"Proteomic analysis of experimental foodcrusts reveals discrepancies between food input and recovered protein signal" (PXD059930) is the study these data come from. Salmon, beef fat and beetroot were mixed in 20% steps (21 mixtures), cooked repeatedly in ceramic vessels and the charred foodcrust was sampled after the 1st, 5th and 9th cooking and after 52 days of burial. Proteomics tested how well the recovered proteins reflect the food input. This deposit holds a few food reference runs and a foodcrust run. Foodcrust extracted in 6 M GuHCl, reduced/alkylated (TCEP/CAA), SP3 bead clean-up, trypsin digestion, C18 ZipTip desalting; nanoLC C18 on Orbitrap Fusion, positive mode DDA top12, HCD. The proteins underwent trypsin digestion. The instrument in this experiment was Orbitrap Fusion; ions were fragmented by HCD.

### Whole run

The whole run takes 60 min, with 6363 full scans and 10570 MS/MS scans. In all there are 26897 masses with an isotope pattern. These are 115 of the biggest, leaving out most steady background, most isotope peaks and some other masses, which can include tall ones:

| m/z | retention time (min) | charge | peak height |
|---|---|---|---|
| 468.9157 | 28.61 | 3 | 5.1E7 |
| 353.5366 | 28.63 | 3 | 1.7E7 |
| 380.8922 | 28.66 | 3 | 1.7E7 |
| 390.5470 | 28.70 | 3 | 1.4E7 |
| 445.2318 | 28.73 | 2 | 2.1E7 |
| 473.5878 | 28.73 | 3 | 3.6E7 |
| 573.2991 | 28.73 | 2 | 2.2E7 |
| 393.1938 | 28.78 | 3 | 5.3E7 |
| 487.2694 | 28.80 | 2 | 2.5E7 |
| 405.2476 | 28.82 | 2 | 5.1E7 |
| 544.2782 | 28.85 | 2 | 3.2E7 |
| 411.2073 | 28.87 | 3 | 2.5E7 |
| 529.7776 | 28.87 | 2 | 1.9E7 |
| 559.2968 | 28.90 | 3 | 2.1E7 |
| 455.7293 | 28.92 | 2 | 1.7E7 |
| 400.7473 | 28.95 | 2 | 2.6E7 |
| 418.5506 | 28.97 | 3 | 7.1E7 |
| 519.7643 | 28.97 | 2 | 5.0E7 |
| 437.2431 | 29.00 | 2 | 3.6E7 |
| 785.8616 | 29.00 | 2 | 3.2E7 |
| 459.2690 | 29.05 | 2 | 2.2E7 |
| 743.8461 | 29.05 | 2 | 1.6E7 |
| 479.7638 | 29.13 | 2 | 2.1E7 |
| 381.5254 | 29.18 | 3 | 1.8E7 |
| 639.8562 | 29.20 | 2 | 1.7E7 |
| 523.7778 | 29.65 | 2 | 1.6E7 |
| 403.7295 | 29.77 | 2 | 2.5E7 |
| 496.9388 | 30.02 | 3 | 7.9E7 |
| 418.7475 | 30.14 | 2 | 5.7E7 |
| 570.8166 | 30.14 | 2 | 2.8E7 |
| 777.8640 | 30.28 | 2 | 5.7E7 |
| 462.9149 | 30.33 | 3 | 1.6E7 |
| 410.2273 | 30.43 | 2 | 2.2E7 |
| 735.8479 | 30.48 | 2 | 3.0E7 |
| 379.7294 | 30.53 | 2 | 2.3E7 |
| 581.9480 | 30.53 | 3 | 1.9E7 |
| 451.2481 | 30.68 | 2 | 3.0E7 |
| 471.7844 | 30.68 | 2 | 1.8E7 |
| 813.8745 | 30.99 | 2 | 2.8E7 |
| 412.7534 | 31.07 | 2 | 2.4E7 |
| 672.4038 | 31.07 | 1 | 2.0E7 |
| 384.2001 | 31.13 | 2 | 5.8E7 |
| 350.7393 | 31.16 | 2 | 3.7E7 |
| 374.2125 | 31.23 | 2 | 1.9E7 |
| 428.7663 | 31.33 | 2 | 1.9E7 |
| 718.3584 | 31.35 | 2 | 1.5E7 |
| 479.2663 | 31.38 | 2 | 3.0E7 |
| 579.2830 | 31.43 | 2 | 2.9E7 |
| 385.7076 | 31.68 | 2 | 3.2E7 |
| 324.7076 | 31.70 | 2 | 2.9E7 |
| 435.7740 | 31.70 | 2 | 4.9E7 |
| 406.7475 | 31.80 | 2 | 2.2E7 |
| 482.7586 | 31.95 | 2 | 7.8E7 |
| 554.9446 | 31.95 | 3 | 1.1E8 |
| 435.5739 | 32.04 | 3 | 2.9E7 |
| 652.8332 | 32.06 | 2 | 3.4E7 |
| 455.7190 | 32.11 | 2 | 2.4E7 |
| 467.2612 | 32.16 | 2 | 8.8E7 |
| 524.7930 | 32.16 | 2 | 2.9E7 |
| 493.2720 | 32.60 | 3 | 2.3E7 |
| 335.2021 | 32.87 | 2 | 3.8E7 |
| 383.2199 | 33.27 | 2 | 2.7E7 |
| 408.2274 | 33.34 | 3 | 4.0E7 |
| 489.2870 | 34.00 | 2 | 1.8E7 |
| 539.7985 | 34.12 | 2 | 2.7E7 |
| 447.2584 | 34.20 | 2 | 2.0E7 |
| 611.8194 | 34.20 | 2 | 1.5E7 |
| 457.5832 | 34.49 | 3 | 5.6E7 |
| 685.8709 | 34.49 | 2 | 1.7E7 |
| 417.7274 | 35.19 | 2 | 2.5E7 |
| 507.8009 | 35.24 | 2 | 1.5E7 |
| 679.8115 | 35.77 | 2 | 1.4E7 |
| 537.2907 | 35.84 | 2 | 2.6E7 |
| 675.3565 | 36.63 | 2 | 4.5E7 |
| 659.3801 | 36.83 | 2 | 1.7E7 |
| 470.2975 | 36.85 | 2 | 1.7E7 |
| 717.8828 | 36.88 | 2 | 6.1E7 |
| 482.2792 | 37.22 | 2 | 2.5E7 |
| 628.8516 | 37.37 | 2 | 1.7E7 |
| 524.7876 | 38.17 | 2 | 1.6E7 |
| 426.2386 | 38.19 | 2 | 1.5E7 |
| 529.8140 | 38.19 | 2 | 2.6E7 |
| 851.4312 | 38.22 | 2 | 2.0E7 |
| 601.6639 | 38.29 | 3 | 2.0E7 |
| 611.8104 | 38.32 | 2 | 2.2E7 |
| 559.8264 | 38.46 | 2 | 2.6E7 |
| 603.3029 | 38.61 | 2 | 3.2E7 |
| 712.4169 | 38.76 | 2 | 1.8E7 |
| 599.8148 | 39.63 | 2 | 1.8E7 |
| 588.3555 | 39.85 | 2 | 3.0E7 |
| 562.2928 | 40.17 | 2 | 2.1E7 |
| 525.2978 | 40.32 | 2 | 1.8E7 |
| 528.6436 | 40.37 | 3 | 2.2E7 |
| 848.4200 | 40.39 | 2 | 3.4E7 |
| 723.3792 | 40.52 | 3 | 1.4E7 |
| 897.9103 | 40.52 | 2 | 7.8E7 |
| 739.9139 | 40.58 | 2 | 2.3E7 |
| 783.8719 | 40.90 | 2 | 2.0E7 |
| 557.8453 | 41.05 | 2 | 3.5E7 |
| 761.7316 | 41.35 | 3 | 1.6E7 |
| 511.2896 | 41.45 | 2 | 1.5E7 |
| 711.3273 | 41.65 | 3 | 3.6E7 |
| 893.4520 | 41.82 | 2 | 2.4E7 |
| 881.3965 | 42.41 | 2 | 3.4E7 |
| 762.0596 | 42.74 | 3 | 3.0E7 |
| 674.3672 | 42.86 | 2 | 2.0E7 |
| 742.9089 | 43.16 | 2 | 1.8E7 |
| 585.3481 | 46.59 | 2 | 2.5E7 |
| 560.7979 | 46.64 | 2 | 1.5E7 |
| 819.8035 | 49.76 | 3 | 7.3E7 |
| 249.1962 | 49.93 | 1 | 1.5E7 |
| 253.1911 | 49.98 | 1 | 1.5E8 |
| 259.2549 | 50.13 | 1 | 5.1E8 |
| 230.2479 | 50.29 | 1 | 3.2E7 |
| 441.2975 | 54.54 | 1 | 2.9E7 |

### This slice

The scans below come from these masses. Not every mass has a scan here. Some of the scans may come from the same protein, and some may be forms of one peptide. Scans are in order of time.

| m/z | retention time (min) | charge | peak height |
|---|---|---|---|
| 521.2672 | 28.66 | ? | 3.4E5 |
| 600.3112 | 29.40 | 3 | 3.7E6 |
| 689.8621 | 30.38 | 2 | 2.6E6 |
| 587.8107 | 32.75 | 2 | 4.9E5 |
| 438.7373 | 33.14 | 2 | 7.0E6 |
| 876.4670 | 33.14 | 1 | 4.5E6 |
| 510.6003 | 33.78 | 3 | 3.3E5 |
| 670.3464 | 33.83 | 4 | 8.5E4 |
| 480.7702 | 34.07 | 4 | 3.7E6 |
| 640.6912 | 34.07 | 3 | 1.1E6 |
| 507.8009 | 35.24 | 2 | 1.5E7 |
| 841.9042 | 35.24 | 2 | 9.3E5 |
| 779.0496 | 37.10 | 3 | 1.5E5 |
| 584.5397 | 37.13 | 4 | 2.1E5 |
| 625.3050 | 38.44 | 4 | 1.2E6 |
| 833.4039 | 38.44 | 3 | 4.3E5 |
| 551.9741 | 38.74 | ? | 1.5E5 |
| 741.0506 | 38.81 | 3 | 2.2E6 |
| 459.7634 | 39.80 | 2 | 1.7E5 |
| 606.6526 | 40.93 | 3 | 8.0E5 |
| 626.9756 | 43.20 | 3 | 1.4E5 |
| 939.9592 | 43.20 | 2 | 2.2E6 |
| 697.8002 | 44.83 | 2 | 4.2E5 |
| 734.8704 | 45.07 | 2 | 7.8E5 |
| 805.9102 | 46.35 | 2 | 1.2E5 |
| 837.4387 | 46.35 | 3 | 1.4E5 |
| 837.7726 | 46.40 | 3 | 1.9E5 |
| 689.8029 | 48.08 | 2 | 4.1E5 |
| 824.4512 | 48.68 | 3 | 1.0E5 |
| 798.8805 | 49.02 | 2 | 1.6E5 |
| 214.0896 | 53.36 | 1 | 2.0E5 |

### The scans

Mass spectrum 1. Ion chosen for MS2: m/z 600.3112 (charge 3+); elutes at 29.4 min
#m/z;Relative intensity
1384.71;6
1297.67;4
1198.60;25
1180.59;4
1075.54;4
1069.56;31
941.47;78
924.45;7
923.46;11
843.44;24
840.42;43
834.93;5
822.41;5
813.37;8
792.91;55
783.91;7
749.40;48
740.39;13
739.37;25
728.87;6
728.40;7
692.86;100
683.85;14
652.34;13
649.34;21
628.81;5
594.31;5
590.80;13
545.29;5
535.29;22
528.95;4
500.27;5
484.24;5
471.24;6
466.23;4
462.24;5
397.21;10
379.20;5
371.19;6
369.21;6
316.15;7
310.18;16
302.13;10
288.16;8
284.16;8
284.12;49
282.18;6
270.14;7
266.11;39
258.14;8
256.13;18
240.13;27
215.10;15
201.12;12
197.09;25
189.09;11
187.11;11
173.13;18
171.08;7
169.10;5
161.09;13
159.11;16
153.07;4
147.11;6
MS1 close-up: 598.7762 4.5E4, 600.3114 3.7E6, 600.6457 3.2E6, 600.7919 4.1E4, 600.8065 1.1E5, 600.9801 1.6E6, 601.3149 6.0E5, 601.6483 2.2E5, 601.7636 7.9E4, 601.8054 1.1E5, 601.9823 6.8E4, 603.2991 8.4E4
Identified fragments:
m/z 147.11: y1
m/z 161.09: internal TS-CO
m/z 171.08: internal TS-H2O
m/z 173.13: internal SL-CO
m/z 187.11: a2
m/z 189.09: internal TS
m/z 197.09: b2-H2O
m/z 201.12: internal SL
m/z 215.10: b2
m/z 240.13: internal EK-H2O
m/z 258.14: internal EK
m/z 270.14: internal SLS-H2O
m/z 284.12: b3-H2O
m/z 288.16: internal SLS
m/z 302.13: b3
m/z 310.18: y2
m/z 316.15: internal SVE
m/z 397.21: b4-H2O
m/z 471.24: y8++
m/z 484.24: b5-H2O
m/z 528.95: y14+++
m/z 535.29: y9++
m/z 590.80: y10-H2O++
m/z 594.31: prec-H2O+++
m/z 649.34: y11++
m/z 652.34: y5
m/z 683.85: y12-H2O++
m/z 692.86: y12++
m/z 739.37: y6
m/z 740.39: y13-H2O++
m/z 749.40: y13++
m/z 783.91: y14-H2O++
m/z 792.91: y14++
m/z 822.41: y7-H2O
m/z 834.93: y15-NH3++
m/z 840.42: y7
m/z 843.44: y15++
m/z 923.46: y8-H2O
m/z 924.45: y8-NH3
m/z 941.47: y8
m/z 1069.56: y9
m/z 1180.59: y10-H2O
m/z 1198.60: y10
m/z 1297.67: y11
m/z 1384.71: y12
Sequences that fit:
#1 [+42.0106]-ATSLSVEKTTSGREYK [99%]

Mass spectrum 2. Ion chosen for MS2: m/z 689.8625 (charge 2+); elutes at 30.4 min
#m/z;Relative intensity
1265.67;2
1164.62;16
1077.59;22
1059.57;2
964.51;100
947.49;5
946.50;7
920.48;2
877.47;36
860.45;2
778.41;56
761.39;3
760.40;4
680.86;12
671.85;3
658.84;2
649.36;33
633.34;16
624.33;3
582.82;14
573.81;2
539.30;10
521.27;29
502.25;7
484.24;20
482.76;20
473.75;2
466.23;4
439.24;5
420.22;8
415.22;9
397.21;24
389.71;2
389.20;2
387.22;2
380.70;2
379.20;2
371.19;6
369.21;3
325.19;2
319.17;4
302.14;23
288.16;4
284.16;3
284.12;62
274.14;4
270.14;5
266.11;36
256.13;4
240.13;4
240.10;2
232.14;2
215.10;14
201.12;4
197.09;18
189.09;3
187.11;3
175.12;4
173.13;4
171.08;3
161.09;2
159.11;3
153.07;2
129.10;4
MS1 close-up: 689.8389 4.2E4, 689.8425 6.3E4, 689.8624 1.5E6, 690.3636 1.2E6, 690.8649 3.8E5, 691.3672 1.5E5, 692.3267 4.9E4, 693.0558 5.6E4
Compared with scan 1, this peptide measures about 420.20 Da lighter. Recurring here: that scan's b2 and b3. Shifted by that mass: scan 1's y5 to 232.14 (y2 here), y6 to 319.17 (y3 here), y7 to 420.22 (y4 here), y8 to 521.27 (y5 here), y9 to 649.36 (y6 here).
Identified fragments:
m/z 161.09: internal TS-CO
m/z 171.08: internal TS-H2O
m/z 173.13: internal SL-CO
m/z 175.12: y1
m/z 187.11: a2
m/z 189.09: internal TS
m/z 197.09: b2-H2O
m/z 201.12: internal SL
m/z 215.10: b2
m/z 232.14: y2
m/z 270.14: internal SLS-H2O
m/z 274.14: a3
m/z 284.12: b3-H2O
m/z 288.16: internal SLS
m/z 302.14: b3
m/z 319.17: y3
m/z 325.19: y6++
m/z 380.70: y7-H2O++
m/z 387.22: a4
m/z 389.20: internal TSLS
m/z 389.71: y7++
m/z 397.21: b4-H2O
m/z 415.22: b4
m/z 420.22: y4
m/z 439.24: y8++
m/z 473.75: y9-H2O++
m/z 482.76: y9++
m/z 484.24: b5-H2O
m/z 502.25: b5
m/z 521.27: y5
m/z 539.30: y10++
m/z 573.81: y11-H2O++
m/z 582.82: y11++
m/z 624.33: y12-H2O++
m/z 633.34: y12++
m/z 649.36: y6
m/z 680.86: prec-H2O++
m/z 760.40: y7-H2O
m/z 761.39: y7-NH3
m/z 778.41: y7
m/z 860.45: y8-NH3
m/z 877.47: y8
m/z 946.50: y9-H2O
m/z 947.49: y9-NH3
m/z 964.51: y9
m/z 1059.57: y10-H2O
m/z 1077.59: y10
m/z 1164.62: y11
m/z 1265.67: y12
Sequences that fit:
#1 [+42.0106]-ATSLSVEKTTSGR [99%]

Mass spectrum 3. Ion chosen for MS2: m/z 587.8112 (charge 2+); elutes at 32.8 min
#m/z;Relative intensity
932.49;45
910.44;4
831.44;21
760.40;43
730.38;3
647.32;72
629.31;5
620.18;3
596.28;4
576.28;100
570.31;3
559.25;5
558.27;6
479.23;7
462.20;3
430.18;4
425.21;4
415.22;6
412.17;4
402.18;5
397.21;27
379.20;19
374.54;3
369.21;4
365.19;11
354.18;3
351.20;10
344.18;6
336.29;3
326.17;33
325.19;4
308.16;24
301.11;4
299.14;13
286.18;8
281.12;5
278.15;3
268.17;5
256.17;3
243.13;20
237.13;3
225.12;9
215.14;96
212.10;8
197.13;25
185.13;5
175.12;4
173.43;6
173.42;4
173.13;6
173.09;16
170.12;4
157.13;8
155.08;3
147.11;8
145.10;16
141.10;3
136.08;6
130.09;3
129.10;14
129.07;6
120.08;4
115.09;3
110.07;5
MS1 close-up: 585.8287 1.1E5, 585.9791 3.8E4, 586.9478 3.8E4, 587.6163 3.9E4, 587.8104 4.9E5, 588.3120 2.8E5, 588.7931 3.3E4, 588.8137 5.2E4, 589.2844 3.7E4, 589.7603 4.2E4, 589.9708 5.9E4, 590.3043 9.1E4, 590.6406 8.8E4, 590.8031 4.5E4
Identified fragments:
m/z 129.10: y1-H2O
m/z 130.09: y1-NH3
m/z 145.10: internal TA-CO
m/z 147.11: y1
m/z 155.08: internal TA-H2O
m/z 157.13: internal AL-CO
m/z 173.09: internal TA
m/z 185.13: internal AL
m/z 212.10: internal PN
m/z 215.14: a2
m/z 225.12: b2-H2O
m/z 243.13: b2
m/z 256.17: internal ALA
m/z 268.17: internal ITA-H2O
m/z 278.15: y2
m/z 281.12: internal PNS-H2O
m/z 286.18: internal ITA
m/z 299.14: internal PNS
m/z 326.17: b3-H2O
m/z 344.18: b3
m/z 365.19: y3
m/z 397.21: b4-H2O
m/z 415.22: b4
m/z 430.18: internal PNSM
m/z 462.20: y4-NH3
m/z 479.23: y4
m/z 558.27: y5-H2O
m/z 559.25: y5-NH3
m/z 576.28: y5
m/z 629.31: y6-H2O
m/z 647.32: y6
m/z 760.40: y7
m/z 831.44: y8
m/z 932.49: y9
Sequences that fit:
#1 EITALAPNSMK [99%]

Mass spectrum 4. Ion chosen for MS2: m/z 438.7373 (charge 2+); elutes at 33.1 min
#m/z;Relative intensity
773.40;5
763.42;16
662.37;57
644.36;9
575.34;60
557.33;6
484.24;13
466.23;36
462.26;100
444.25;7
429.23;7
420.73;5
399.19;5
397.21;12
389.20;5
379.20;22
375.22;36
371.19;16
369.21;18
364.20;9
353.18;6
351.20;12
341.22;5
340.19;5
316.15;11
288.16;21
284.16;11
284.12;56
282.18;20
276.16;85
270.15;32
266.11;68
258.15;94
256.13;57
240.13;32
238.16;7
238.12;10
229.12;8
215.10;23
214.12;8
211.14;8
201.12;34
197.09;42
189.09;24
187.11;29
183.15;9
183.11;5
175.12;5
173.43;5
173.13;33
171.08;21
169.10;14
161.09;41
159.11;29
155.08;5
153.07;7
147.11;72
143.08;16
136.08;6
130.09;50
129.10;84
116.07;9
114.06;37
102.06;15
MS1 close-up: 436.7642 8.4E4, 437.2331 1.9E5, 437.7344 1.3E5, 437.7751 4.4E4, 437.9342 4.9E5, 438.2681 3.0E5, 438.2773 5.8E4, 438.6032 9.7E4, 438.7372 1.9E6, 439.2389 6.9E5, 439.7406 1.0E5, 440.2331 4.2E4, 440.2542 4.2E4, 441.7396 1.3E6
Against scan 2, the neutral mass is about 502.25 Da lighter. Recurring here: that scan's b2. Moved by the same mass: that scan's y6 to 147.11 (y1 here), y7 to 276.16 (y2 here), y8 to 375.22 (y3 here), y9 to 462.26 (y4 here), y10 to 575.34 (y5 here).
Identified fragments:
m/z 102.06: imm E
m/z 114.06: b1
m/z 129.10: y1-H2O
m/z 130.09: y1-NH3
m/z 147.11: y1
m/z 161.09: internal TS-CO
m/z 171.08: internal TS-H2O
m/z 173.13: internal SL-CO
m/z 183.11: internal SL-H2O
m/z 187.11: a2
m/z 189.09: internal TS
m/z 197.09: b2-H2O
m/z 201.12: internal SL
m/z 215.10: b2
m/z 229.12: internal VE
m/z 258.15: y2-H2O
m/z 270.15: internal SLS-H2O
m/z 276.16: y2
m/z 284.12: b3-H2O
m/z 288.16: internal SLS
m/z 316.15: internal SVE
m/z 375.22: y3
m/z 389.20: internal TSLS
m/z 397.21: b4-H2O
m/z 429.23: internal LSVE
m/z 444.25: y4-H2O
m/z 462.26: y4
m/z 484.24: b5-H2O
m/z 557.33: y5-H2O
m/z 575.34: y5
m/z 644.36: y6-H2O
m/z 662.37: y6
m/z 763.42: y7
Sequences that fit:
#1 [+42.0106]-ATSLSVEK [99%]

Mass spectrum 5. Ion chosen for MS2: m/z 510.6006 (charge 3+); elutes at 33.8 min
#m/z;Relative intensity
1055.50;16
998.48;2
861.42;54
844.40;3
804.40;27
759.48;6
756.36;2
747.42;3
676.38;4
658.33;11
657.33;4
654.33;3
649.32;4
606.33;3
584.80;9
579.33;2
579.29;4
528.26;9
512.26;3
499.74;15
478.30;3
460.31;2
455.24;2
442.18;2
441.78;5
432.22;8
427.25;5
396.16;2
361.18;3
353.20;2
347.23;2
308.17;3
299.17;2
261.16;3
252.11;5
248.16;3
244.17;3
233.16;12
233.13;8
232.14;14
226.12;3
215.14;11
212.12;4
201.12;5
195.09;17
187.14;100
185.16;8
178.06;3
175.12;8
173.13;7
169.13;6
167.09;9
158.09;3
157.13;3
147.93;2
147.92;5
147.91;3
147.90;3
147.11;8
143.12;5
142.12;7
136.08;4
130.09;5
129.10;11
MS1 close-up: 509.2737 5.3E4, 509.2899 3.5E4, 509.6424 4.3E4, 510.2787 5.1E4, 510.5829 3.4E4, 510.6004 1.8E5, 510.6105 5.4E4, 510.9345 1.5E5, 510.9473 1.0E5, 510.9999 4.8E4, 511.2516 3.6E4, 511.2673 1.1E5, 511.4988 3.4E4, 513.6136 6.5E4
Identified fragments:
m/z 158.09: y1-NH3
m/z 167.09: internal GH-CO
m/z 175.12: y1
m/z 187.14: a2
m/z 195.09: internal GH
m/z 215.14: b2
m/z 226.12: internal PQ
m/z 232.14: y2
m/z 233.16: internal IF-CO
m/z 252.11: internal GHG
m/z 261.16: internal IF
m/z 308.17: internal IGH
m/z 361.18: y3
m/z 432.22: y4
m/z 455.24: internal FIGH
m/z 499.74: y9++
m/z 528.26: y10++
m/z 579.29: y5
m/z 584.80: y11++
m/z 649.32: y12-H2O++
m/z 658.33: y12++
m/z 804.40: y7
m/z 844.40: y8-NH3
m/z 861.42: y8
m/z 998.48: y9
m/z 1055.50: y10
Sequences that fit:
#1 TIFIGHGPQFAEGR [99%]

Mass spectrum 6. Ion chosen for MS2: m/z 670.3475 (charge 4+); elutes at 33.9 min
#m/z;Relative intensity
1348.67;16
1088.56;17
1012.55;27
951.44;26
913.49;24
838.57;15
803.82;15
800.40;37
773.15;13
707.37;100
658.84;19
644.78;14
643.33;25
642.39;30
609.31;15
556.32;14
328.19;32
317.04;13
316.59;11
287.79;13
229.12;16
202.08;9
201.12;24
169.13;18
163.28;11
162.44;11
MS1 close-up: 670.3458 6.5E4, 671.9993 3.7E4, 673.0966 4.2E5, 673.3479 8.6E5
Identified fragments:
m/z 609.31: y10++
m/z 643.33: y5
m/z 658.84: y11++
m/z 707.37: y12++
m/z 951.44: b8
m/z 1088.56: y9
Sequences that fit:
#1 LTKDQSDYLSIPVEGPYKPAHYR via the M+1 peak [90%]

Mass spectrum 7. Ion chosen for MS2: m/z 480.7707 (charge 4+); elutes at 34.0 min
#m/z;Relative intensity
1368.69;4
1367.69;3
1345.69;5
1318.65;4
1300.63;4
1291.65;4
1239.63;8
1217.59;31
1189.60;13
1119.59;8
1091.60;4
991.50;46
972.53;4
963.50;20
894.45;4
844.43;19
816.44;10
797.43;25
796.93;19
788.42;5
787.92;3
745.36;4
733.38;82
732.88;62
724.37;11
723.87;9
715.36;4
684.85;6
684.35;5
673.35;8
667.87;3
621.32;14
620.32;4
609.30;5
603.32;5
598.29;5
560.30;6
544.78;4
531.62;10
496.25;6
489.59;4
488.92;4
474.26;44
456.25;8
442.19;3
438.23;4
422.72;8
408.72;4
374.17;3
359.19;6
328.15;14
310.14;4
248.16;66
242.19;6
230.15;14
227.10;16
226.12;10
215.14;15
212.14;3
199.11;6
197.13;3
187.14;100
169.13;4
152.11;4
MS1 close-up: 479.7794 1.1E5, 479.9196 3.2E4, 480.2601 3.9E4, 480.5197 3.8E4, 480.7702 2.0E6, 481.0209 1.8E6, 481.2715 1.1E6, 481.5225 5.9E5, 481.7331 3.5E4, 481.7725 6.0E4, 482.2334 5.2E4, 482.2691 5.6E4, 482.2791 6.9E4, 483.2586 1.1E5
Identified fragments:
m/z 187.14: a2
m/z 197.13: b2-H2O
m/z 199.11: internal PE-CO
m/z 215.14: b2
m/z 226.12: internal PQ
m/z 227.10: internal PE
m/z 230.15: y2-H2O
m/z 242.19: internal IK
m/z 248.16: y2
m/z 310.14: internal PET-H2O
m/z 328.15: internal PET
m/z 359.19: y3-H2O
m/z 374.17: internal FPE
m/z 442.19: internal PQTD
m/z 456.25: y4-H2O
m/z 474.26: y4
m/z 488.92: y12+++
m/z 531.62: y13+++
m/z 598.29: internal PQTDR
m/z 620.32: y10++
m/z 621.32: y5
m/z 684.35: y11++
m/z 684.85: y11++ 13C
m/z 723.87: y12-H2O++
m/z 724.37: y12-H2O++ 13C
m/z 732.88: y12++
m/z 733.38: y12++ 13C
m/z 745.36: internal PQTDRF
m/z 787.92: y13-H2O++
m/z 788.42: y13-NH3++
m/z 796.93: y13++
m/z 797.43: y13++ 13C
m/z 1239.63: y10
m/z 1367.69: y11
m/z 1368.69: y11 13C
Sequences that fit:
#1 ITIKPQTDRFVFPETK [99%]

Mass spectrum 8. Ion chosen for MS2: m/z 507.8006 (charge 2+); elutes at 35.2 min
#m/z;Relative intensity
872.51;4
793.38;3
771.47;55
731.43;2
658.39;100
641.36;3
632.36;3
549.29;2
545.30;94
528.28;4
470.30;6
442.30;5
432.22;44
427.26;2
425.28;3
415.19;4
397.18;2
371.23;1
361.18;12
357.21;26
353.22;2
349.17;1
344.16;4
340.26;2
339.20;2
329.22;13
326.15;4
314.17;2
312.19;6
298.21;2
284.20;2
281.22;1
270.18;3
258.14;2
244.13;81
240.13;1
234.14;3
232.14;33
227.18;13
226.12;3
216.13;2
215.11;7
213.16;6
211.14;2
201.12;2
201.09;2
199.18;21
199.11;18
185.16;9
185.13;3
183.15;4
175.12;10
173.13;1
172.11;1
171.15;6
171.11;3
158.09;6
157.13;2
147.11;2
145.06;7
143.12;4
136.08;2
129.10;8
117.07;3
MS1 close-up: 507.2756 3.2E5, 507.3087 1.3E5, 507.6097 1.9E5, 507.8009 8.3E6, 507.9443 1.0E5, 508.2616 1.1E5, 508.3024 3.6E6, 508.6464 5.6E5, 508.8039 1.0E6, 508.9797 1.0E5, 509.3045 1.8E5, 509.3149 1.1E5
Identified fragments:
m/z 117.07: a2
m/z 145.06: b2
m/z 157.13: internal LA-CO
m/z 158.09: y1-NH3
m/z 175.12: y1
m/z 185.13: internal LA
m/z 185.16: internal VI-CO
m/z 199.18: internal II-CO
m/z 201.09: internal AE
m/z 213.16: internal VI
m/z 215.11: y2-NH3
m/z 216.13: a3
m/z 226.12: b3-H2O
m/z 227.18: internal II
m/z 232.14: y2
m/z 244.13: b3
m/z 270.18: internal GVI
m/z 298.21: internal ILA
m/z 314.17: internal LAE
m/z 329.22: a4
m/z 339.20: b4-H2O
m/z 340.26: internal IIL
m/z 344.16: y3-NH3
m/z 357.21: b4
m/z 361.18: y3
m/z 415.19: y4-NH3
m/z 427.26: internal ILAE
m/z 432.22: y4
m/z 442.30: a5
m/z 470.30: b5
m/z 528.28: y5-NH3
m/z 545.30: y5
m/z 641.36: y6-NH3
m/z 658.39: y6
m/z 771.47: y7
Sequences that fit:
#1 SGVIILAEGR [99%]

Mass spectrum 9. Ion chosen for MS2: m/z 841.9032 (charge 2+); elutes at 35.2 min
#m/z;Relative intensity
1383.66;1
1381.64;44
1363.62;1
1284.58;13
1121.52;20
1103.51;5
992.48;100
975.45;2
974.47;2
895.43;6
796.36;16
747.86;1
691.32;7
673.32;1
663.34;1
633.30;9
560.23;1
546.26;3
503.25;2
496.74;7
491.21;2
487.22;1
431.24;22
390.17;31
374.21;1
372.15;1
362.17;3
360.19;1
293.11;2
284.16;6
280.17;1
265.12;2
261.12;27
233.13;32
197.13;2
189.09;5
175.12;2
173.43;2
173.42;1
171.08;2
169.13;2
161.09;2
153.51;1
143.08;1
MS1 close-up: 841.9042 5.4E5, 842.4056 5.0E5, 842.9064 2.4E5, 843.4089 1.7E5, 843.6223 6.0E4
Identified fragments:
m/z 161.09: a2
m/z 169.13: internal PV-CO
m/z 171.08: b2-H2O
m/z 175.12: y1
m/z 189.09: b2
m/z 197.13: internal PV
m/z 233.13: internal PY-CO
m/z 261.12: internal PY
m/z 265.12: internal YE-CO
m/z 284.16: b3-H2O
m/z 293.11: internal YE
m/z 360.19: internal PVY
m/z 374.21: internal IPY
m/z 390.17: y7-NH3++
m/z 431.24: y4
m/z 487.22: internal PYEP
m/z 496.74: y9++
m/z 503.25: internal IPYE
m/z 546.26: y5
m/z 633.30: y6
m/z 663.34: a6
m/z 673.32: b6-H2O
m/z 691.32: b6
m/z 747.86: y13++
m/z 796.36: y7
m/z 895.43: y8
m/z 974.47: y9-H2O
m/z 975.45: y9-NH3
m/z 992.48: y9
m/z 1103.51: y10-H2O
m/z 1121.52: y10
m/z 1284.58: y11
m/z 1363.62: y12-H2O
m/z 1381.64: y12
Sequences that fit:
#1 TSIPYEPVYSDGQAR [99%]

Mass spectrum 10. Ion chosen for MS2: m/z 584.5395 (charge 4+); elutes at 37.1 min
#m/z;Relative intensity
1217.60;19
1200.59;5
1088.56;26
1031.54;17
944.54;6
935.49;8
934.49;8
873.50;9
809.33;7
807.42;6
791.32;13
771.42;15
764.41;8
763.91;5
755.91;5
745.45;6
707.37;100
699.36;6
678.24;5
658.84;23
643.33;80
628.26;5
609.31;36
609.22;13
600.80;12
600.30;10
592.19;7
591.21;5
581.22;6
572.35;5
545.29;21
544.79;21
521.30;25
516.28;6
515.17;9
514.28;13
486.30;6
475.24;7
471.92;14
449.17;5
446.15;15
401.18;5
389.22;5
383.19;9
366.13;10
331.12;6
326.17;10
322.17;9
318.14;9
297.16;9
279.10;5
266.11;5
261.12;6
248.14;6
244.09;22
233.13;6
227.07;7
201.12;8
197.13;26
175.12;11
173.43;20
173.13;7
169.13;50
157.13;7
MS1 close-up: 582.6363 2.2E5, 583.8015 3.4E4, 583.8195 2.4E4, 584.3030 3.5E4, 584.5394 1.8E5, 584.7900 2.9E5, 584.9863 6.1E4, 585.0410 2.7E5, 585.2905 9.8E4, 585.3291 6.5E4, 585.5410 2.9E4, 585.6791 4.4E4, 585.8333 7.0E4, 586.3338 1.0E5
Identified fragments:
m/z 169.13: internal PV-CO
m/z 173.13: internal LS-CO
m/z 175.12: y1
m/z 197.13: internal PV
m/z 201.12: internal LS
m/z 227.07: b2-NH3
m/z 233.13: internal PY-CO
m/z 244.09: b2
m/z 261.12: internal PY
m/z 279.10: internal DY
m/z 318.14: internal GPY
m/z 322.17: y5++
m/z 326.17: internal PVE
m/z 331.12: b3
m/z 366.13: internal SDY
m/z 383.19: internal PVEG
m/z 389.22: internal PYK
m/z 446.15: b4
m/z 471.92: y12+++
m/z 475.24: y3
m/z 516.28: y8++
m/z 544.79: y9++
m/z 545.29: y9++ 13C
m/z 581.22: a5
m/z 591.21: b5-H2O
m/z 592.19: b5-NH3
m/z 600.30: y10-H2O++
m/z 600.80: y10-H2O++ 13C
m/z 609.22: b5
m/z 609.31: y10++
m/z 643.33: y5
m/z 658.84: y11++
m/z 707.37: y12++
m/z 763.91: y13++
m/z 764.41: y13++ 13C
m/z 791.32: b7-H2O
m/z 807.42: y14++
m/z 809.33: b7
m/z 934.49: y7
m/z 935.49: y7 13C
m/z 1031.54: y8
m/z 1088.56: y9
m/z 1217.60: y10
Sequences that fit:
#1 DQSDYLSIPVEGPYKPAHYR [99%]

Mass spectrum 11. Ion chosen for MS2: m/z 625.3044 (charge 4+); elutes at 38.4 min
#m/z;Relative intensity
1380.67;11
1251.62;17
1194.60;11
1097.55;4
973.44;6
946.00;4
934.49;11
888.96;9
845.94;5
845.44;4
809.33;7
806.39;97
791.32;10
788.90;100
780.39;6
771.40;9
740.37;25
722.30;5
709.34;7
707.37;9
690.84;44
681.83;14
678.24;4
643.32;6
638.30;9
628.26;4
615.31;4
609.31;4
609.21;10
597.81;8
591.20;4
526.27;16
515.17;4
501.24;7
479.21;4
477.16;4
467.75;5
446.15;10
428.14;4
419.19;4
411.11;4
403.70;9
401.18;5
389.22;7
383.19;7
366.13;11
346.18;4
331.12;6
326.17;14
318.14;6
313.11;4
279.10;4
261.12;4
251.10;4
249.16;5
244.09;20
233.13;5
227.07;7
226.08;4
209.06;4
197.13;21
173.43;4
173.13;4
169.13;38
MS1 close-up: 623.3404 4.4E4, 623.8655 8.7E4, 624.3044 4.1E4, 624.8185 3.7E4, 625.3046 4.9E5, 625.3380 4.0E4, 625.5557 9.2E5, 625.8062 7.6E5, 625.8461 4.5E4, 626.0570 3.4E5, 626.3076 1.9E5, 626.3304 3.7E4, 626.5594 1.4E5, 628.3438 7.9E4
Against scan 10, this peptide measures about 163.06 Da heavier. The peaks in common include that scan's b2, b3, b4, b5 and b7. Shifted by that mass, divided by the ion's charge: scan 10's y3 to 638.30 (y4 here), y5 to 806.39 (y6 here), y5++ to 403.70 (y6++ here), y7 to 1097.55 (y8 here), y8 to 1194.60 (y9 here).
Identified fragments:
m/z 169.13: internal PV-CO
m/z 197.13: internal PV
m/z 226.08: b2-H2O
m/z 227.07: b2-NH3
m/z 233.13: internal PY-CO
m/z 244.09: b2
m/z 251.10: internal DY-CO
m/z 261.12: internal PY
m/z 279.10: internal DY
m/z 313.11: b3-H2O
m/z 318.14: internal GPY
m/z 326.17: internal PVE
m/z 331.12: b3
m/z 366.13: internal SDY
m/z 383.19: internal PVEG
m/z 389.22: internal PYK
m/z 403.70: y6++
m/z 428.14: b4-H2O
m/z 446.15: b4
m/z 467.75: y7++
m/z 479.21: internal SDYL
m/z 501.24: y3
m/z 526.27: y13+++
m/z 591.20: b5-H2O
m/z 597.81: y9++
m/z 609.21: b5
m/z 638.30: y4
m/z 681.83: y11-H2O++
m/z 690.84: y11++
m/z 709.34: y5
m/z 722.30: b6
m/z 740.37: y12++
m/z 780.39: y13-NH3++
m/z 788.90: y13++
m/z 791.32: b7-H2O
m/z 806.39: y6
m/z 809.33: b7
m/z 845.44: y14++
m/z 845.94: y14++ 13C
m/z 888.96: y15++
m/z 934.49: y7
m/z 1097.55: y8
m/z 1194.60: y9
m/z 1251.62: y10
m/z 1380.67: y11
Sequences that fit:
#1 DQSDYLSIPVEGPYKPAHYRY [99%]

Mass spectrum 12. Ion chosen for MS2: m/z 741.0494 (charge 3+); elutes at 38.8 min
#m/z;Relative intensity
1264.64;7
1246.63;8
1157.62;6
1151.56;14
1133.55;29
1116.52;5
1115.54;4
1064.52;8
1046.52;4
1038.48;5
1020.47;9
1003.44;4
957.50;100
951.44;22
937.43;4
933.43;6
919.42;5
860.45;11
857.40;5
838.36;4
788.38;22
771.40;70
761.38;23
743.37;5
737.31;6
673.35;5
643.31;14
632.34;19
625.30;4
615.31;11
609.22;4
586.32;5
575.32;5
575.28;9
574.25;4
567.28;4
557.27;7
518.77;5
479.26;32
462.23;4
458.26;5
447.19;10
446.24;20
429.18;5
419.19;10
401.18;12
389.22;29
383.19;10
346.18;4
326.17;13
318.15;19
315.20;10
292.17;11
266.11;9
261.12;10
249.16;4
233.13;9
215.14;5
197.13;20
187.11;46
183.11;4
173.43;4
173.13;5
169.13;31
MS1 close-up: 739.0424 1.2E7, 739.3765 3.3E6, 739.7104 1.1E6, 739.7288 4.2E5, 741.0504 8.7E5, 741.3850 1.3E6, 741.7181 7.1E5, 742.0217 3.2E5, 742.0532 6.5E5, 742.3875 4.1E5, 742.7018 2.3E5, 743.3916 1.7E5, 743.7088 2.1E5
Identified fragments:
m/z 187.11: y2
m/z 197.13: b2-H2O
m/z 215.14: b2
m/z 233.13: internal PY-CO
m/z 261.12: internal PY
m/z 292.17: internal YK
m/z 315.20: y3
m/z 318.15: internal GPY
m/z 326.17: internal PVE
m/z 383.19: internal PVEG
m/z 389.22: internal PYK
m/z 446.24: internal GPYK
m/z 447.19: internal EGPY
m/z 458.26: b4
m/z 479.26: y9++
m/z 567.28: b10-H2O++
m/z 575.32: y5
m/z 586.32: b5
m/z 615.31: y6-NH3
m/z 632.34: y6
m/z 643.31: internal PVEGPY
m/z 673.35: b6
m/z 743.37: y7-H2O
m/z 761.38: y7
m/z 788.38: b7
m/z 860.45: y8
m/z 933.43: b8-H2O
m/z 951.44: b8
m/z 957.50: y9
m/z 1046.52: b9-H2O
m/z 1064.52: b9
m/z 1133.55: b10-H2O
m/z 1151.56: b10
m/z 1157.62: y11
m/z 1246.63: b11-H2O
m/z 1264.64: b11
Sequences that fit:
#1 LTKDQSDYLSIPVEGPYKPA [99%]

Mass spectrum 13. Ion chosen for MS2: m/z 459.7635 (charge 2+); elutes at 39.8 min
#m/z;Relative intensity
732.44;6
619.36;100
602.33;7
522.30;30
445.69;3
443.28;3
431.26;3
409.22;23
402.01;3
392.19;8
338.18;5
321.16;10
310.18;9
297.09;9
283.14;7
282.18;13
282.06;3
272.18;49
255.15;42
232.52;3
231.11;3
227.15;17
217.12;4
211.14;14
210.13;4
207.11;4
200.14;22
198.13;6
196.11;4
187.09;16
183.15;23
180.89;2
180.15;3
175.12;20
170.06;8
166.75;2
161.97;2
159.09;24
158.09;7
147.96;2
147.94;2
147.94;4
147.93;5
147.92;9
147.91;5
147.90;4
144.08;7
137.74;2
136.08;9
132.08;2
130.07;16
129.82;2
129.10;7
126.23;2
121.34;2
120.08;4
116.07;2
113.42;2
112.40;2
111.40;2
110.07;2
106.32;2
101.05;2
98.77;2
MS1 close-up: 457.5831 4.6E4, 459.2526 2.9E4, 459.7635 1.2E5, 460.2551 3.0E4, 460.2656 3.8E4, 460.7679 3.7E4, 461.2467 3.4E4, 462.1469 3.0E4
Identified fragments:
m/z 136.08: imm Y
m/z 158.09: y1-NH3
m/z 159.09: imm W
m/z 175.12: y1
m/z 183.15: internal IP-CO
m/z 211.14: internal IP
m/z 272.18: a2
m/z 282.18: internal PLA
m/z 310.18: y5++
m/z 321.16: y2-NH3
m/z 338.18: y2
m/z 392.19: y3-NH3
m/z 409.22: y3
m/z 522.30: y4
m/z 602.33: y5-NH3
m/z 619.36: y5
m/z 732.44: y6
Sequences that fit:
#1 WIPLAYR [50%]
#2 WLPLAYR [50%]
Leucine and isoleucine cannot be told apart here.

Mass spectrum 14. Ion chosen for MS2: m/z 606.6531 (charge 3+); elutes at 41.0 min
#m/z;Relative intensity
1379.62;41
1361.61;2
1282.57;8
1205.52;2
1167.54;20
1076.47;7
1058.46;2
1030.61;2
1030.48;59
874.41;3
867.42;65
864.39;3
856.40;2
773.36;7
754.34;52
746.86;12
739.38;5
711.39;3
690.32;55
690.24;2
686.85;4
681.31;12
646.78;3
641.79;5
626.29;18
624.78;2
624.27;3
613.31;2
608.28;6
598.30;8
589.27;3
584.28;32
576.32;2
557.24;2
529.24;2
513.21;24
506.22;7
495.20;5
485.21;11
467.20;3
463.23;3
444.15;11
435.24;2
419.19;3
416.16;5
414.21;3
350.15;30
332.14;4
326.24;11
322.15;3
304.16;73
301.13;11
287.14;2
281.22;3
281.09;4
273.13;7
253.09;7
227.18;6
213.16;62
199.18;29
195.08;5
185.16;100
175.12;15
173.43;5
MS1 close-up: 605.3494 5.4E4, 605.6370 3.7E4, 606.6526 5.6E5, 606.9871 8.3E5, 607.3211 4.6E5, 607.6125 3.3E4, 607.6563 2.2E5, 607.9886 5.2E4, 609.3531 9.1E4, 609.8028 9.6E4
Identified fragments:
m/z 175.12: y1
m/z 185.16: a2
m/z 199.18: internal II-CO
m/z 213.16: b2
m/z 227.18: internal II
m/z 253.09: internal DH
m/z 273.13: internal HY-CO
m/z 287.14: y2-NH3
m/z 301.13: internal HY
m/z 304.16: y2
m/z 326.24: b3
m/z 350.15: internal PDH
m/z 414.21: internal HYI
m/z 416.16: internal DHY
m/z 419.19: y3
m/z 463.23: internal IPDH
m/z 506.22: y4
m/z 513.21: internal PDHY
m/z 529.24: internal DHYI
m/z 584.28: y9++
m/z 626.29: internal PDHYI
m/z 641.79: y10++
m/z 681.31: y11-H2O++
m/z 690.32: y11++
m/z 746.86: y12++
m/z 754.34: y6
m/z 773.36: internal PDHYIF
m/z 867.42: y7
m/z 1030.48: y8
m/z 1167.54: y9
m/z 1282.57: y10
m/z 1361.61: y11-H2O
m/z 1379.62: y11
Sequences that fit:
#1 IVIIPDHYIFTSDER [99%]

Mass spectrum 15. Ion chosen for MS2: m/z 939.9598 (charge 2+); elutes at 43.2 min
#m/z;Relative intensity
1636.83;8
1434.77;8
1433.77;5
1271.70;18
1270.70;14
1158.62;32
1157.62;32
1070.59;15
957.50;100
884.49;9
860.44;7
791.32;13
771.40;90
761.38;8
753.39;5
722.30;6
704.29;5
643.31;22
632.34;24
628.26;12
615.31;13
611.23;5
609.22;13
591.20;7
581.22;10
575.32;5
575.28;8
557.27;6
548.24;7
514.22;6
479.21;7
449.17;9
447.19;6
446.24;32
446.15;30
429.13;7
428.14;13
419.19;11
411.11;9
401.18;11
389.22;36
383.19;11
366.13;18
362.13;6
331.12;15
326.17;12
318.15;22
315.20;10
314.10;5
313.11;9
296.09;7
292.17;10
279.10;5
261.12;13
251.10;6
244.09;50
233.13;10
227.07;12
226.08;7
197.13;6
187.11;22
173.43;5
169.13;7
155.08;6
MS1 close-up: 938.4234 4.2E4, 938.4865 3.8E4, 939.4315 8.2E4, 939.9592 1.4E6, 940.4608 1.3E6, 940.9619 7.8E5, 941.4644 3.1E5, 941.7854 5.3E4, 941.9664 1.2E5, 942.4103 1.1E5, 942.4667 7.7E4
Compared with scan 12, this peptide measures about 342.22 Da lighter. The peaks in common include that scan's y2, y3, y5, y6, y7, y8, y9 and y11. Moved by the same mass: scan 12's b5 to 244.09 (b2 here), b6 to 331.12 (b3 here), b7 to 446.15 (b4 here), b8 to 609.22 (b5 here), b9 to 722.30 (b6 here).
Identified fragments:
m/z 155.08: internal GP
m/z 169.13: internal PV-CO
m/z 187.11: y2
m/z 197.13: internal PV
m/z 226.08: b2-H2O
m/z 227.07: b2-NH3
m/z 233.13: internal PY-CO
m/z 244.09: b2
m/z 251.10: internal DY-CO
m/z 261.12: internal PY
m/z 279.10: internal DY
m/z 292.17: internal YK
m/z 313.11: b3-H2O
m/z 314.10: b3-NH3
m/z 315.20: y3
m/z 318.15: internal GPY
m/z 326.17: internal PVE
m/z 331.12: b3
m/z 366.13: internal SDY
m/z 383.19: internal PVEG
m/z 389.22: internal PYK
m/z 428.14: b4-H2O
m/z 429.13: b4-NH3
m/z 446.15: b4
m/z 446.24: internal GPYK
m/z 447.19: internal EGPY
m/z 479.21: internal SDYL
m/z 575.32: y5
m/z 581.22: a5
m/z 591.20: b5-H2O
m/z 609.22: b5
m/z 615.31: y6-NH3
m/z 632.34: y6
m/z 643.31: internal PVEGPY
m/z 704.29: b6-H2O
m/z 722.30: b6
m/z 761.38: y7
m/z 791.32: b7-H2O
m/z 860.44: y8
m/z 957.50: y9
m/z 1070.59: y10
m/z 1157.62: y11
m/z 1158.62: y11 13C
m/z 1270.70: y12
m/z 1271.70: y12 13C
m/z 1433.77: y13
m/z 1434.77: y13 13C
Sequences that fit:
#1 DQSDYLSIPVEGPYKPA [99%]

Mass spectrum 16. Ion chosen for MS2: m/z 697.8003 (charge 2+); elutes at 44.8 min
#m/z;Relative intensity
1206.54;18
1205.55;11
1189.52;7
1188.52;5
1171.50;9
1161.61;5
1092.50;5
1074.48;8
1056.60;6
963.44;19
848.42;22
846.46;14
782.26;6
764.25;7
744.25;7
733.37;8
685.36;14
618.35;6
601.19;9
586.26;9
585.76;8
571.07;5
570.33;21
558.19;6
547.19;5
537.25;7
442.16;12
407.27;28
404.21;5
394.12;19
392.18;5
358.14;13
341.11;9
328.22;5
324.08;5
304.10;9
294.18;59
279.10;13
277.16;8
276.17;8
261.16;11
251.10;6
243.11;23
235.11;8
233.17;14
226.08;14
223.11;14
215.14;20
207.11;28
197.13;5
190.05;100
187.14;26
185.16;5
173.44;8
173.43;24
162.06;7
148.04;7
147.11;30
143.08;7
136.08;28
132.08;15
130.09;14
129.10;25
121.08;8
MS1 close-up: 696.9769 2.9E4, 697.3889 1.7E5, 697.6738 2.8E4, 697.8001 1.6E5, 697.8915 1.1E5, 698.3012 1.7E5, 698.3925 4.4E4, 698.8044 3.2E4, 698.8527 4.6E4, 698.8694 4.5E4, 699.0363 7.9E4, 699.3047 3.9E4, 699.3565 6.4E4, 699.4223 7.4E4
Identified fragments:
m/z 129.10: y1-H2O
m/z 130.09: y1-NH3
m/z 136.08: imm Y
m/z 147.11: y1
m/z 162.06: a1
m/z 190.05: b1
m/z 233.17: internal LF-CO
m/z 243.11: internal NQ
m/z 251.10: internal DY-CO
m/z 261.16: internal LF
m/z 276.17: y2-H2O
m/z 277.16: y2-NH3
m/z 279.10: internal DY
m/z 294.18: y2
m/z 304.10: b2
m/z 358.14: internal NQD
m/z 392.18: internal DYL
m/z 394.12: internal DYD
m/z 407.27: y3
m/z 442.16: internal YDY
m/z 537.25: y8-H2O++
m/z 547.19: b4
m/z 570.33: y4
m/z 685.36: y5
m/z 848.42: y6
m/z 963.44: y7
m/z 1074.48: y8-NH3
m/z 1188.52: y9-NH3
m/z 1189.52: y9-NH3 13C
m/z 1205.55: y9
Sequences that fit:
#1 [+42.0106]-M[+15.9949]NQDYDYLFK [99%]
Likely also present: SFDSLLDTLQEK (2+), giving b2 235.11, y3 404.21, y5 618.35, y6 733.37, y7 846.46, y10 1161.61

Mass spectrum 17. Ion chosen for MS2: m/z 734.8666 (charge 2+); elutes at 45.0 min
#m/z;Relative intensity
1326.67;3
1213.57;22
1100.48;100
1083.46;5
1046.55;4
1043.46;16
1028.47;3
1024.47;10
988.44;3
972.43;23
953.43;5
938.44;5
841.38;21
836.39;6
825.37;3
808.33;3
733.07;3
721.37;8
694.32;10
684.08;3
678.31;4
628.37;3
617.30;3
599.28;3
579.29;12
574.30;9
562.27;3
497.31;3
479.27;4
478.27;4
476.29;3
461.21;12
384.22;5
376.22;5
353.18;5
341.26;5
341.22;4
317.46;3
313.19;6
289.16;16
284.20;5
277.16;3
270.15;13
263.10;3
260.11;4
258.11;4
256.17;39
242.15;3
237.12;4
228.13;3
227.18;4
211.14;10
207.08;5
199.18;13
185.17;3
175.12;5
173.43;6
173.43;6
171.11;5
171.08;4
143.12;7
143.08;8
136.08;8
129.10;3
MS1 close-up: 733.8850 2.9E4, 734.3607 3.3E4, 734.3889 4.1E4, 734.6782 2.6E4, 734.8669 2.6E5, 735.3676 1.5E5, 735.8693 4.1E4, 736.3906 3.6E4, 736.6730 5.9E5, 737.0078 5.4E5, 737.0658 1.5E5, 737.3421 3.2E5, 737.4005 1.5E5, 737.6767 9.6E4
Identified fragments:
m/z 143.08: b2
m/z 143.12: internal IG-CO
m/z 171.11: internal IG
m/z 199.18: internal LI-CO
m/z 227.18: internal LI
m/z 242.15: internal IGA
m/z 256.17: b3
m/z 258.11: y2-H2O
m/z 260.11: internal GAM
m/z 263.10: internal FD
m/z 284.20: internal LIG
m/z 497.31: b6
m/z 562.27: y4-NH3
m/z 579.29: y4
m/z 694.32: y5
m/z 841.38: y6
m/z 972.43: y7
m/z 1043.46: y8
m/z 1046.55: b10
m/z 1083.46: y9-NH3
m/z 1100.48: y9
m/z 1213.57: y10
Sequences that fit:
#1 AALIGAMFDRFQE [99%]

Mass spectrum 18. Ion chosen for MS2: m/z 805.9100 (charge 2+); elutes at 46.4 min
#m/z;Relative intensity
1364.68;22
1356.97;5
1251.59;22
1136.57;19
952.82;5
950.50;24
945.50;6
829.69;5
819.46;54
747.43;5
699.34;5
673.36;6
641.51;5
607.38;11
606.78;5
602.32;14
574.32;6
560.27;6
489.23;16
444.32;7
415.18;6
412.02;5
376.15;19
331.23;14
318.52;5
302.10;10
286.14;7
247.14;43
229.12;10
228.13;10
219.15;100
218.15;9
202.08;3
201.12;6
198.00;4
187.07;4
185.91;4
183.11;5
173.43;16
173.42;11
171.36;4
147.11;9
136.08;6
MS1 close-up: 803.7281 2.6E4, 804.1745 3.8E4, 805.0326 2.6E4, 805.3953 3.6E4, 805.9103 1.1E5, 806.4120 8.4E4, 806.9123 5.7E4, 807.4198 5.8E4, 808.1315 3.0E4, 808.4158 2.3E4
Identified fragments:
m/z 136.08: imm Y
m/z 147.11: y1
m/z 187.07: internal GE
m/z 201.12: y2-NH3
m/z 218.15: y2
m/z 219.15: a2
m/z 229.12: internal LD
m/z 247.14: b2
m/z 286.14: internal LDG
m/z 302.10: internal DGE
m/z 331.23: y3
m/z 376.15: internal PDY
m/z 415.18: internal LDGE
m/z 444.32: y4
m/z 489.23: internal PDYL
m/z 560.27: y10-NH3++
m/z 602.32: internal PDYLL
m/z 607.38: y5
m/z 673.36: internal PDYLLA
m/z 819.46: y7
m/z 950.50: y8
m/z 1136.57: y10
m/z 1251.59: y11
m/z 1364.68: y12
Sequences that fit:
#1 FVLDGEMPDYLLAK [99%]

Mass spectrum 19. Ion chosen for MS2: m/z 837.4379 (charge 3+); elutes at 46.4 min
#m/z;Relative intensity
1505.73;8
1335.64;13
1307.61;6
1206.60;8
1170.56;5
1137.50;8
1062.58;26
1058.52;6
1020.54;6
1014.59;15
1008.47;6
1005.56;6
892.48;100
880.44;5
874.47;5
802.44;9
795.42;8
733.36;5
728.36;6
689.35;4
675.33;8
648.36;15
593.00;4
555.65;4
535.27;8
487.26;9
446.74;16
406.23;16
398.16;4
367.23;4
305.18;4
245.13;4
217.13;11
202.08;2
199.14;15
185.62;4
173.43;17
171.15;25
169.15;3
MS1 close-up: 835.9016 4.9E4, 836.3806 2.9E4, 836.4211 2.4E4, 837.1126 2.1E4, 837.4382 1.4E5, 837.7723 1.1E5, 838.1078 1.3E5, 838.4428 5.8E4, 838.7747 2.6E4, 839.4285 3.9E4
Identified fragments:
m/z 171.15: a2
m/z 199.14: b2
m/z 217.13: internal PF-CO
m/z 245.13: internal PF
m/z 305.18: y3
m/z 406.23: y4
m/z 446.74: y8++
m/z 487.26: internal PFLE
m/z 535.27: y5
m/z 648.36: y6
m/z 675.33: internal PFLETS
m/z 795.42: y7
m/z 802.44: b8
m/z 874.47: y8-H2O
m/z 892.48: y8
m/z 1005.56: y9
m/z 1020.54: b10
m/z 1062.58: y10
m/z 1206.60: b12
m/z 1335.64: b13
m/z 1505.73: b15
Sequences that fit:
#1 VVSSETAKAFADEIGIPFLETSAK [99%]

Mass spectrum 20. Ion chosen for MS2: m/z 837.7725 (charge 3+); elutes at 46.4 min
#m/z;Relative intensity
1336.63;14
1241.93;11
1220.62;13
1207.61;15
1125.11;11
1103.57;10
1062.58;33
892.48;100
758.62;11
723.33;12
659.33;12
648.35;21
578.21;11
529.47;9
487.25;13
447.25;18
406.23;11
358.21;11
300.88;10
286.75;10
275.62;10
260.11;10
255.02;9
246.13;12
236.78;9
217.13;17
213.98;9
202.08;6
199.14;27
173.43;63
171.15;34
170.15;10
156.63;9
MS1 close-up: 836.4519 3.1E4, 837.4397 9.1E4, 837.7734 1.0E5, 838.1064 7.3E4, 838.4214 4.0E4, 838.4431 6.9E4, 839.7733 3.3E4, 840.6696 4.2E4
Identified fragments:
m/z 171.15: a2
m/z 199.14: b2
m/z 358.21: internal IPF
m/z 406.23: y4
m/z 487.25: internal PFLE
m/z 648.35: y6
m/z 659.33: b13-H2O++
m/z 892.48: y8
m/z 1062.58: y10
m/z 1103.57: b21++
Sequences that fit:
#1 VVSSETAKAFADEIGIPFLETSAK via the M+1 peak [90%]

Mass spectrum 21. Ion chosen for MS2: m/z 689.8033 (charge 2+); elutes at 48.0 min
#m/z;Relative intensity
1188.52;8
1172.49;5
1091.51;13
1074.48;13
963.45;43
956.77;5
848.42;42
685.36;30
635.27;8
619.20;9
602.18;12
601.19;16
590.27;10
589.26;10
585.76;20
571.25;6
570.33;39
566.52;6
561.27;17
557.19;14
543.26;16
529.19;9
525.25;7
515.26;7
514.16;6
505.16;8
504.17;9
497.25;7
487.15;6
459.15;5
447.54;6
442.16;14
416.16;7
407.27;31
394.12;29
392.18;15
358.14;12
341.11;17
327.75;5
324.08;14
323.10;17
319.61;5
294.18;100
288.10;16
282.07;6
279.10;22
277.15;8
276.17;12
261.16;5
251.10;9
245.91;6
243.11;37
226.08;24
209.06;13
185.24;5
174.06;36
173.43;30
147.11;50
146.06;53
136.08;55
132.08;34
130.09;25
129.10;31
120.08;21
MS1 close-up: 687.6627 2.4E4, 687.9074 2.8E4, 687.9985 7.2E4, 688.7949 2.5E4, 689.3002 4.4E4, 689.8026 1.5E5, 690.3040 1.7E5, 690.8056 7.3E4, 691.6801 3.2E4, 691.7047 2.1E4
Compared with scan 16, the neutral mass is about 15.99 Da lighter. Shared peaks include that scan's y1, y2, y3, y4, y5, y6 and y7. Moved by the same mass: scan 16's b1 to 174.06, b2 to 288.10.
Identified fragments:
m/z 120.08: imm F
m/z 129.10: y1-H2O
m/z 130.09: y1-NH3
m/z 136.08: imm Y
m/z 146.06: a1
m/z 147.11: y1
m/z 174.06: b1
m/z 243.11: internal NQ
m/z 251.10: internal DY-CO
m/z 261.16: internal LF
m/z 276.17: y2-H2O
m/z 277.15: y2-NH3
m/z 279.10: internal DY
m/z 288.10: b2
m/z 294.18: y2
m/z 358.14: internal NQD
m/z 392.18: internal DYL
m/z 394.12: internal DYD
m/z 407.27: y3
m/z 416.16: b3
m/z 442.16: internal YDY
m/z 514.16: b4-NH3
m/z 557.19: internal DYDY
m/z 570.33: y4
m/z 685.36: y5
m/z 848.42: y6
m/z 963.45: y7
m/z 1074.48: y8-NH3
m/z 1091.51: y8
m/z 1188.52: y9-NH3
Sequences that fit:
#1 [+42.0106]-MNQDYDYLFK [99%]

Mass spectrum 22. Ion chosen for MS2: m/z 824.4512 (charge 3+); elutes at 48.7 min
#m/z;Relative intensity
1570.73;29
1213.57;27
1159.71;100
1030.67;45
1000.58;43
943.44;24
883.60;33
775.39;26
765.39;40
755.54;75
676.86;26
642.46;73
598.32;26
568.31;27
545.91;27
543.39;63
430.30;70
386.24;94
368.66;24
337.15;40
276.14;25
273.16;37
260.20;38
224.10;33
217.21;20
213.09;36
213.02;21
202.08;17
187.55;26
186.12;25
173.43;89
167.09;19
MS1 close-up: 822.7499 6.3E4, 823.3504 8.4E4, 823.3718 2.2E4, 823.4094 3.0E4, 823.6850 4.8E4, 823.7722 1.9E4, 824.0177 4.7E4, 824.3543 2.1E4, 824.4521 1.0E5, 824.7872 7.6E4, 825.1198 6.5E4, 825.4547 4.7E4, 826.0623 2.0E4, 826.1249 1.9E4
Identified fragments:
m/z 186.12: internal GK
m/z 213.09: internal PD
m/z 260.20: y2
m/z 273.16: b3
m/z 276.14: internal FQ
m/z 386.24: b4
m/z 430.30: y4
m/z 543.39: y5
m/z 598.32: b6
m/z 642.46: y6
m/z 755.54: y7
m/z 883.60: y8
m/z 1030.67: y9
m/z 1159.71: y10
m/z 1213.57: b12
m/z 1570.73: b15-H2O
Sequences that fit:
#1 SGKIPDPTSTDNVEFQLVLGLIK [99%]

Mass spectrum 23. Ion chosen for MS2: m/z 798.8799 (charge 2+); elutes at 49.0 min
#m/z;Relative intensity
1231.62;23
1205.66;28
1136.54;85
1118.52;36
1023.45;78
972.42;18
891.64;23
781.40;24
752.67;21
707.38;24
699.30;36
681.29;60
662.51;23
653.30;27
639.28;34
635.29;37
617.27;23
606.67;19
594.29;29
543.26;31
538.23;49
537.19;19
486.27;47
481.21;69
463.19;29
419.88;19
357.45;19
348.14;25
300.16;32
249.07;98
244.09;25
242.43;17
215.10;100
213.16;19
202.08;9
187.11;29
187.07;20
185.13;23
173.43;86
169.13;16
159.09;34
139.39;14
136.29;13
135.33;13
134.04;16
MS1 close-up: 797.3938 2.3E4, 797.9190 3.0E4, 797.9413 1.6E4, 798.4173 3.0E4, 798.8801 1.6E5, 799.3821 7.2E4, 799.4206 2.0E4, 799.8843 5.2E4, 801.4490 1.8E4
Identified fragments:
m/z 134.04: y1
m/z 159.09: imm W
m/z 185.13: b2
m/z 249.07: y2
m/z 300.16: b3
m/z 348.14: y3
m/z 481.21: internal PGGGPD
m/z 543.26: b5
m/z 1023.45: b11
m/z 1118.52: b12-H2O
m/z 1136.54: b12
m/z 1231.62: b13-H2O
Sequences that fit:
#1 ALDWGPGGGPDLIVDD [99%]

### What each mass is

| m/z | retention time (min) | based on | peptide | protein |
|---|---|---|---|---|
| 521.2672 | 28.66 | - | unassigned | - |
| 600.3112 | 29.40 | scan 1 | [+42.0106]-ATSLSVEKTTSGREYK | Adenosylhomocysteinase (A0A0J8CM32) |
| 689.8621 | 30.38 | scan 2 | [+42.0106]-ATSLSVEKTTSGR | Adenosylhomocysteinase (A0A0J8CM32) |
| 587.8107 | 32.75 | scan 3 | EITALAPNSMK | - |
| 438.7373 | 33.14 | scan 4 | [+42.0106]-ATSLSVEK | Adenosylhomocysteinase (A0A0J8CM32) |
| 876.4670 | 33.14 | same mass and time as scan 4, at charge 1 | [+42.0106]-ATSLSVEK | Adenosylhomocysteinase (A0A0J8CM32) |
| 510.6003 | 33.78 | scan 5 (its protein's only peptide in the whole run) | TIFIGHGPQFAEGR | Uncharacterized protein (A0A0J8B2V7) (rests on one peptide) |
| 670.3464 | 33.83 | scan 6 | LTKDQSDYLSIPVEGPYKPAHYR via the M+1 peak | Adenosylhomocysteinase (A0A0J8CM32) |
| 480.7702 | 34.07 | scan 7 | ITIKPQTDRFVFPETK | Adenosylhomocysteinase (A0A0J8CM32) |
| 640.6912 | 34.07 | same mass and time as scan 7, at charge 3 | ITIKPQTDRFVFPETK | Adenosylhomocysteinase (A0A0J8CM32) |
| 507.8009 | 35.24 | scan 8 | SGVIILAEGR | Adenosylhomocysteinase (A0A0J8CM32) |
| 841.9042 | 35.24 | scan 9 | TSIPYEPVYSDGQAR | Aconitase/3-isopropylmalate dehydratase large subunit alpha/beta/alpha domain-containing protein (A0A0J8B3Q2) |
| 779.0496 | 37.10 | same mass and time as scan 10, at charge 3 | DQSDYLSIPVEGPYKPAHYR | Adenosylhomocysteinase (A0A0J8CM32) |
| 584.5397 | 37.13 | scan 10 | DQSDYLSIPVEGPYKPAHYR | Adenosylhomocysteinase (A0A0J8CM32) |
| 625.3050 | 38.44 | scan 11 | DQSDYLSIPVEGPYKPAHYRY | Adenosylhomocysteinase (A0A0J8CM32) |
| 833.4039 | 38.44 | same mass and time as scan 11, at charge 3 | DQSDYLSIPVEGPYKPAHYRY | Adenosylhomocysteinase (A0A0J8CM32) |
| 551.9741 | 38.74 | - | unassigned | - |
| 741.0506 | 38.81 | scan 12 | LTKDQSDYLSIPVEGPYKPA | Adenosylhomocysteinase (A0A0J8CM32) |
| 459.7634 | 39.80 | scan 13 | WIPLAYR (I or L uncertain) | - |
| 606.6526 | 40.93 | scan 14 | IVIIPDHYIFTSDER | Aconitase/3-isopropylmalate dehydratase large subunit alpha/beta/alpha domain-containing protein (A0A0J8B3Q2) |
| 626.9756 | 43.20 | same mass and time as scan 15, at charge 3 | DQSDYLSIPVEGPYKPA | Adenosylhomocysteinase (A0A0J8CM32) |
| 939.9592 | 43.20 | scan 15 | DQSDYLSIPVEGPYKPA | Adenosylhomocysteinase (A0A0J8CM32) |
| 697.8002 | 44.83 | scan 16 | [+42.0106]-M[+15.9949]NQDYDYLFK | Uncharacterized protein (A0A0J8DX81) |
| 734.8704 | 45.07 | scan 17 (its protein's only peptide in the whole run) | AALIGAMFDRFQE | Uncharacterized protein (A0A0J8E4B8) (rests on one peptide) |
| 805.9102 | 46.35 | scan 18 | FVLDGEMPDYLLAK | Aconitase/3-isopropylmalate dehydratase large subunit alpha/beta/alpha domain-containing protein (A0A0J8B3Q2) |
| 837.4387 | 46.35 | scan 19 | VVSSETAKAFADEIGIPFLETSAK | Uncharacterized protein (A0A0J8DX81) |
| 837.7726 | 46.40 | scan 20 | VVSSETAKAFADEIGIPFLETSAK via the M+1 peak | Uncharacterized protein (A0A0J8DX81) |
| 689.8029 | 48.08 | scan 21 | [+42.0106]-MNQDYDYLFK | Uncharacterized protein (A0A0J8DX81) |
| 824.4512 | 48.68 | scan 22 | SGKIPDPTSTDNVEFQLVLGLIK | Adenosylhomocysteinase (A0A0J8CM32) |
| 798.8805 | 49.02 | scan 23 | ALDWGPGGGPDLIVDD | Adenosylhomocysteinase (A0A0J8CM32) |
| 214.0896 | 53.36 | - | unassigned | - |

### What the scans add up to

- Scans 1, 2, 4, 6, 7, 8, 10, 11, 12, 15, 22 and 23: 12 peptides of Adenosylhomocysteinase (BVRB_3g065500, A0A0J8CM32). These scans cover residues 2-17, 126-141, 162-184, 371-396 and 464-487 of its 487 residues.
- Scans 9, 14 and 18: 3 peptides of Aconitase/3-isopropylmalate dehydratase large subunit alpha/beta/alpha domain-containing protein (BVRB_006600, A0A0J8B3Q2). These scans cover residues 130-144, 243-256 and 322-336 of its 513 residues.
- Scans 16, 19, 20 and 21: 2 peptides of Uncharacterized protein (BVRB_007960, A0A0J8DX81). These scans cover residues 1-10 and 130-153 of its 202 residues.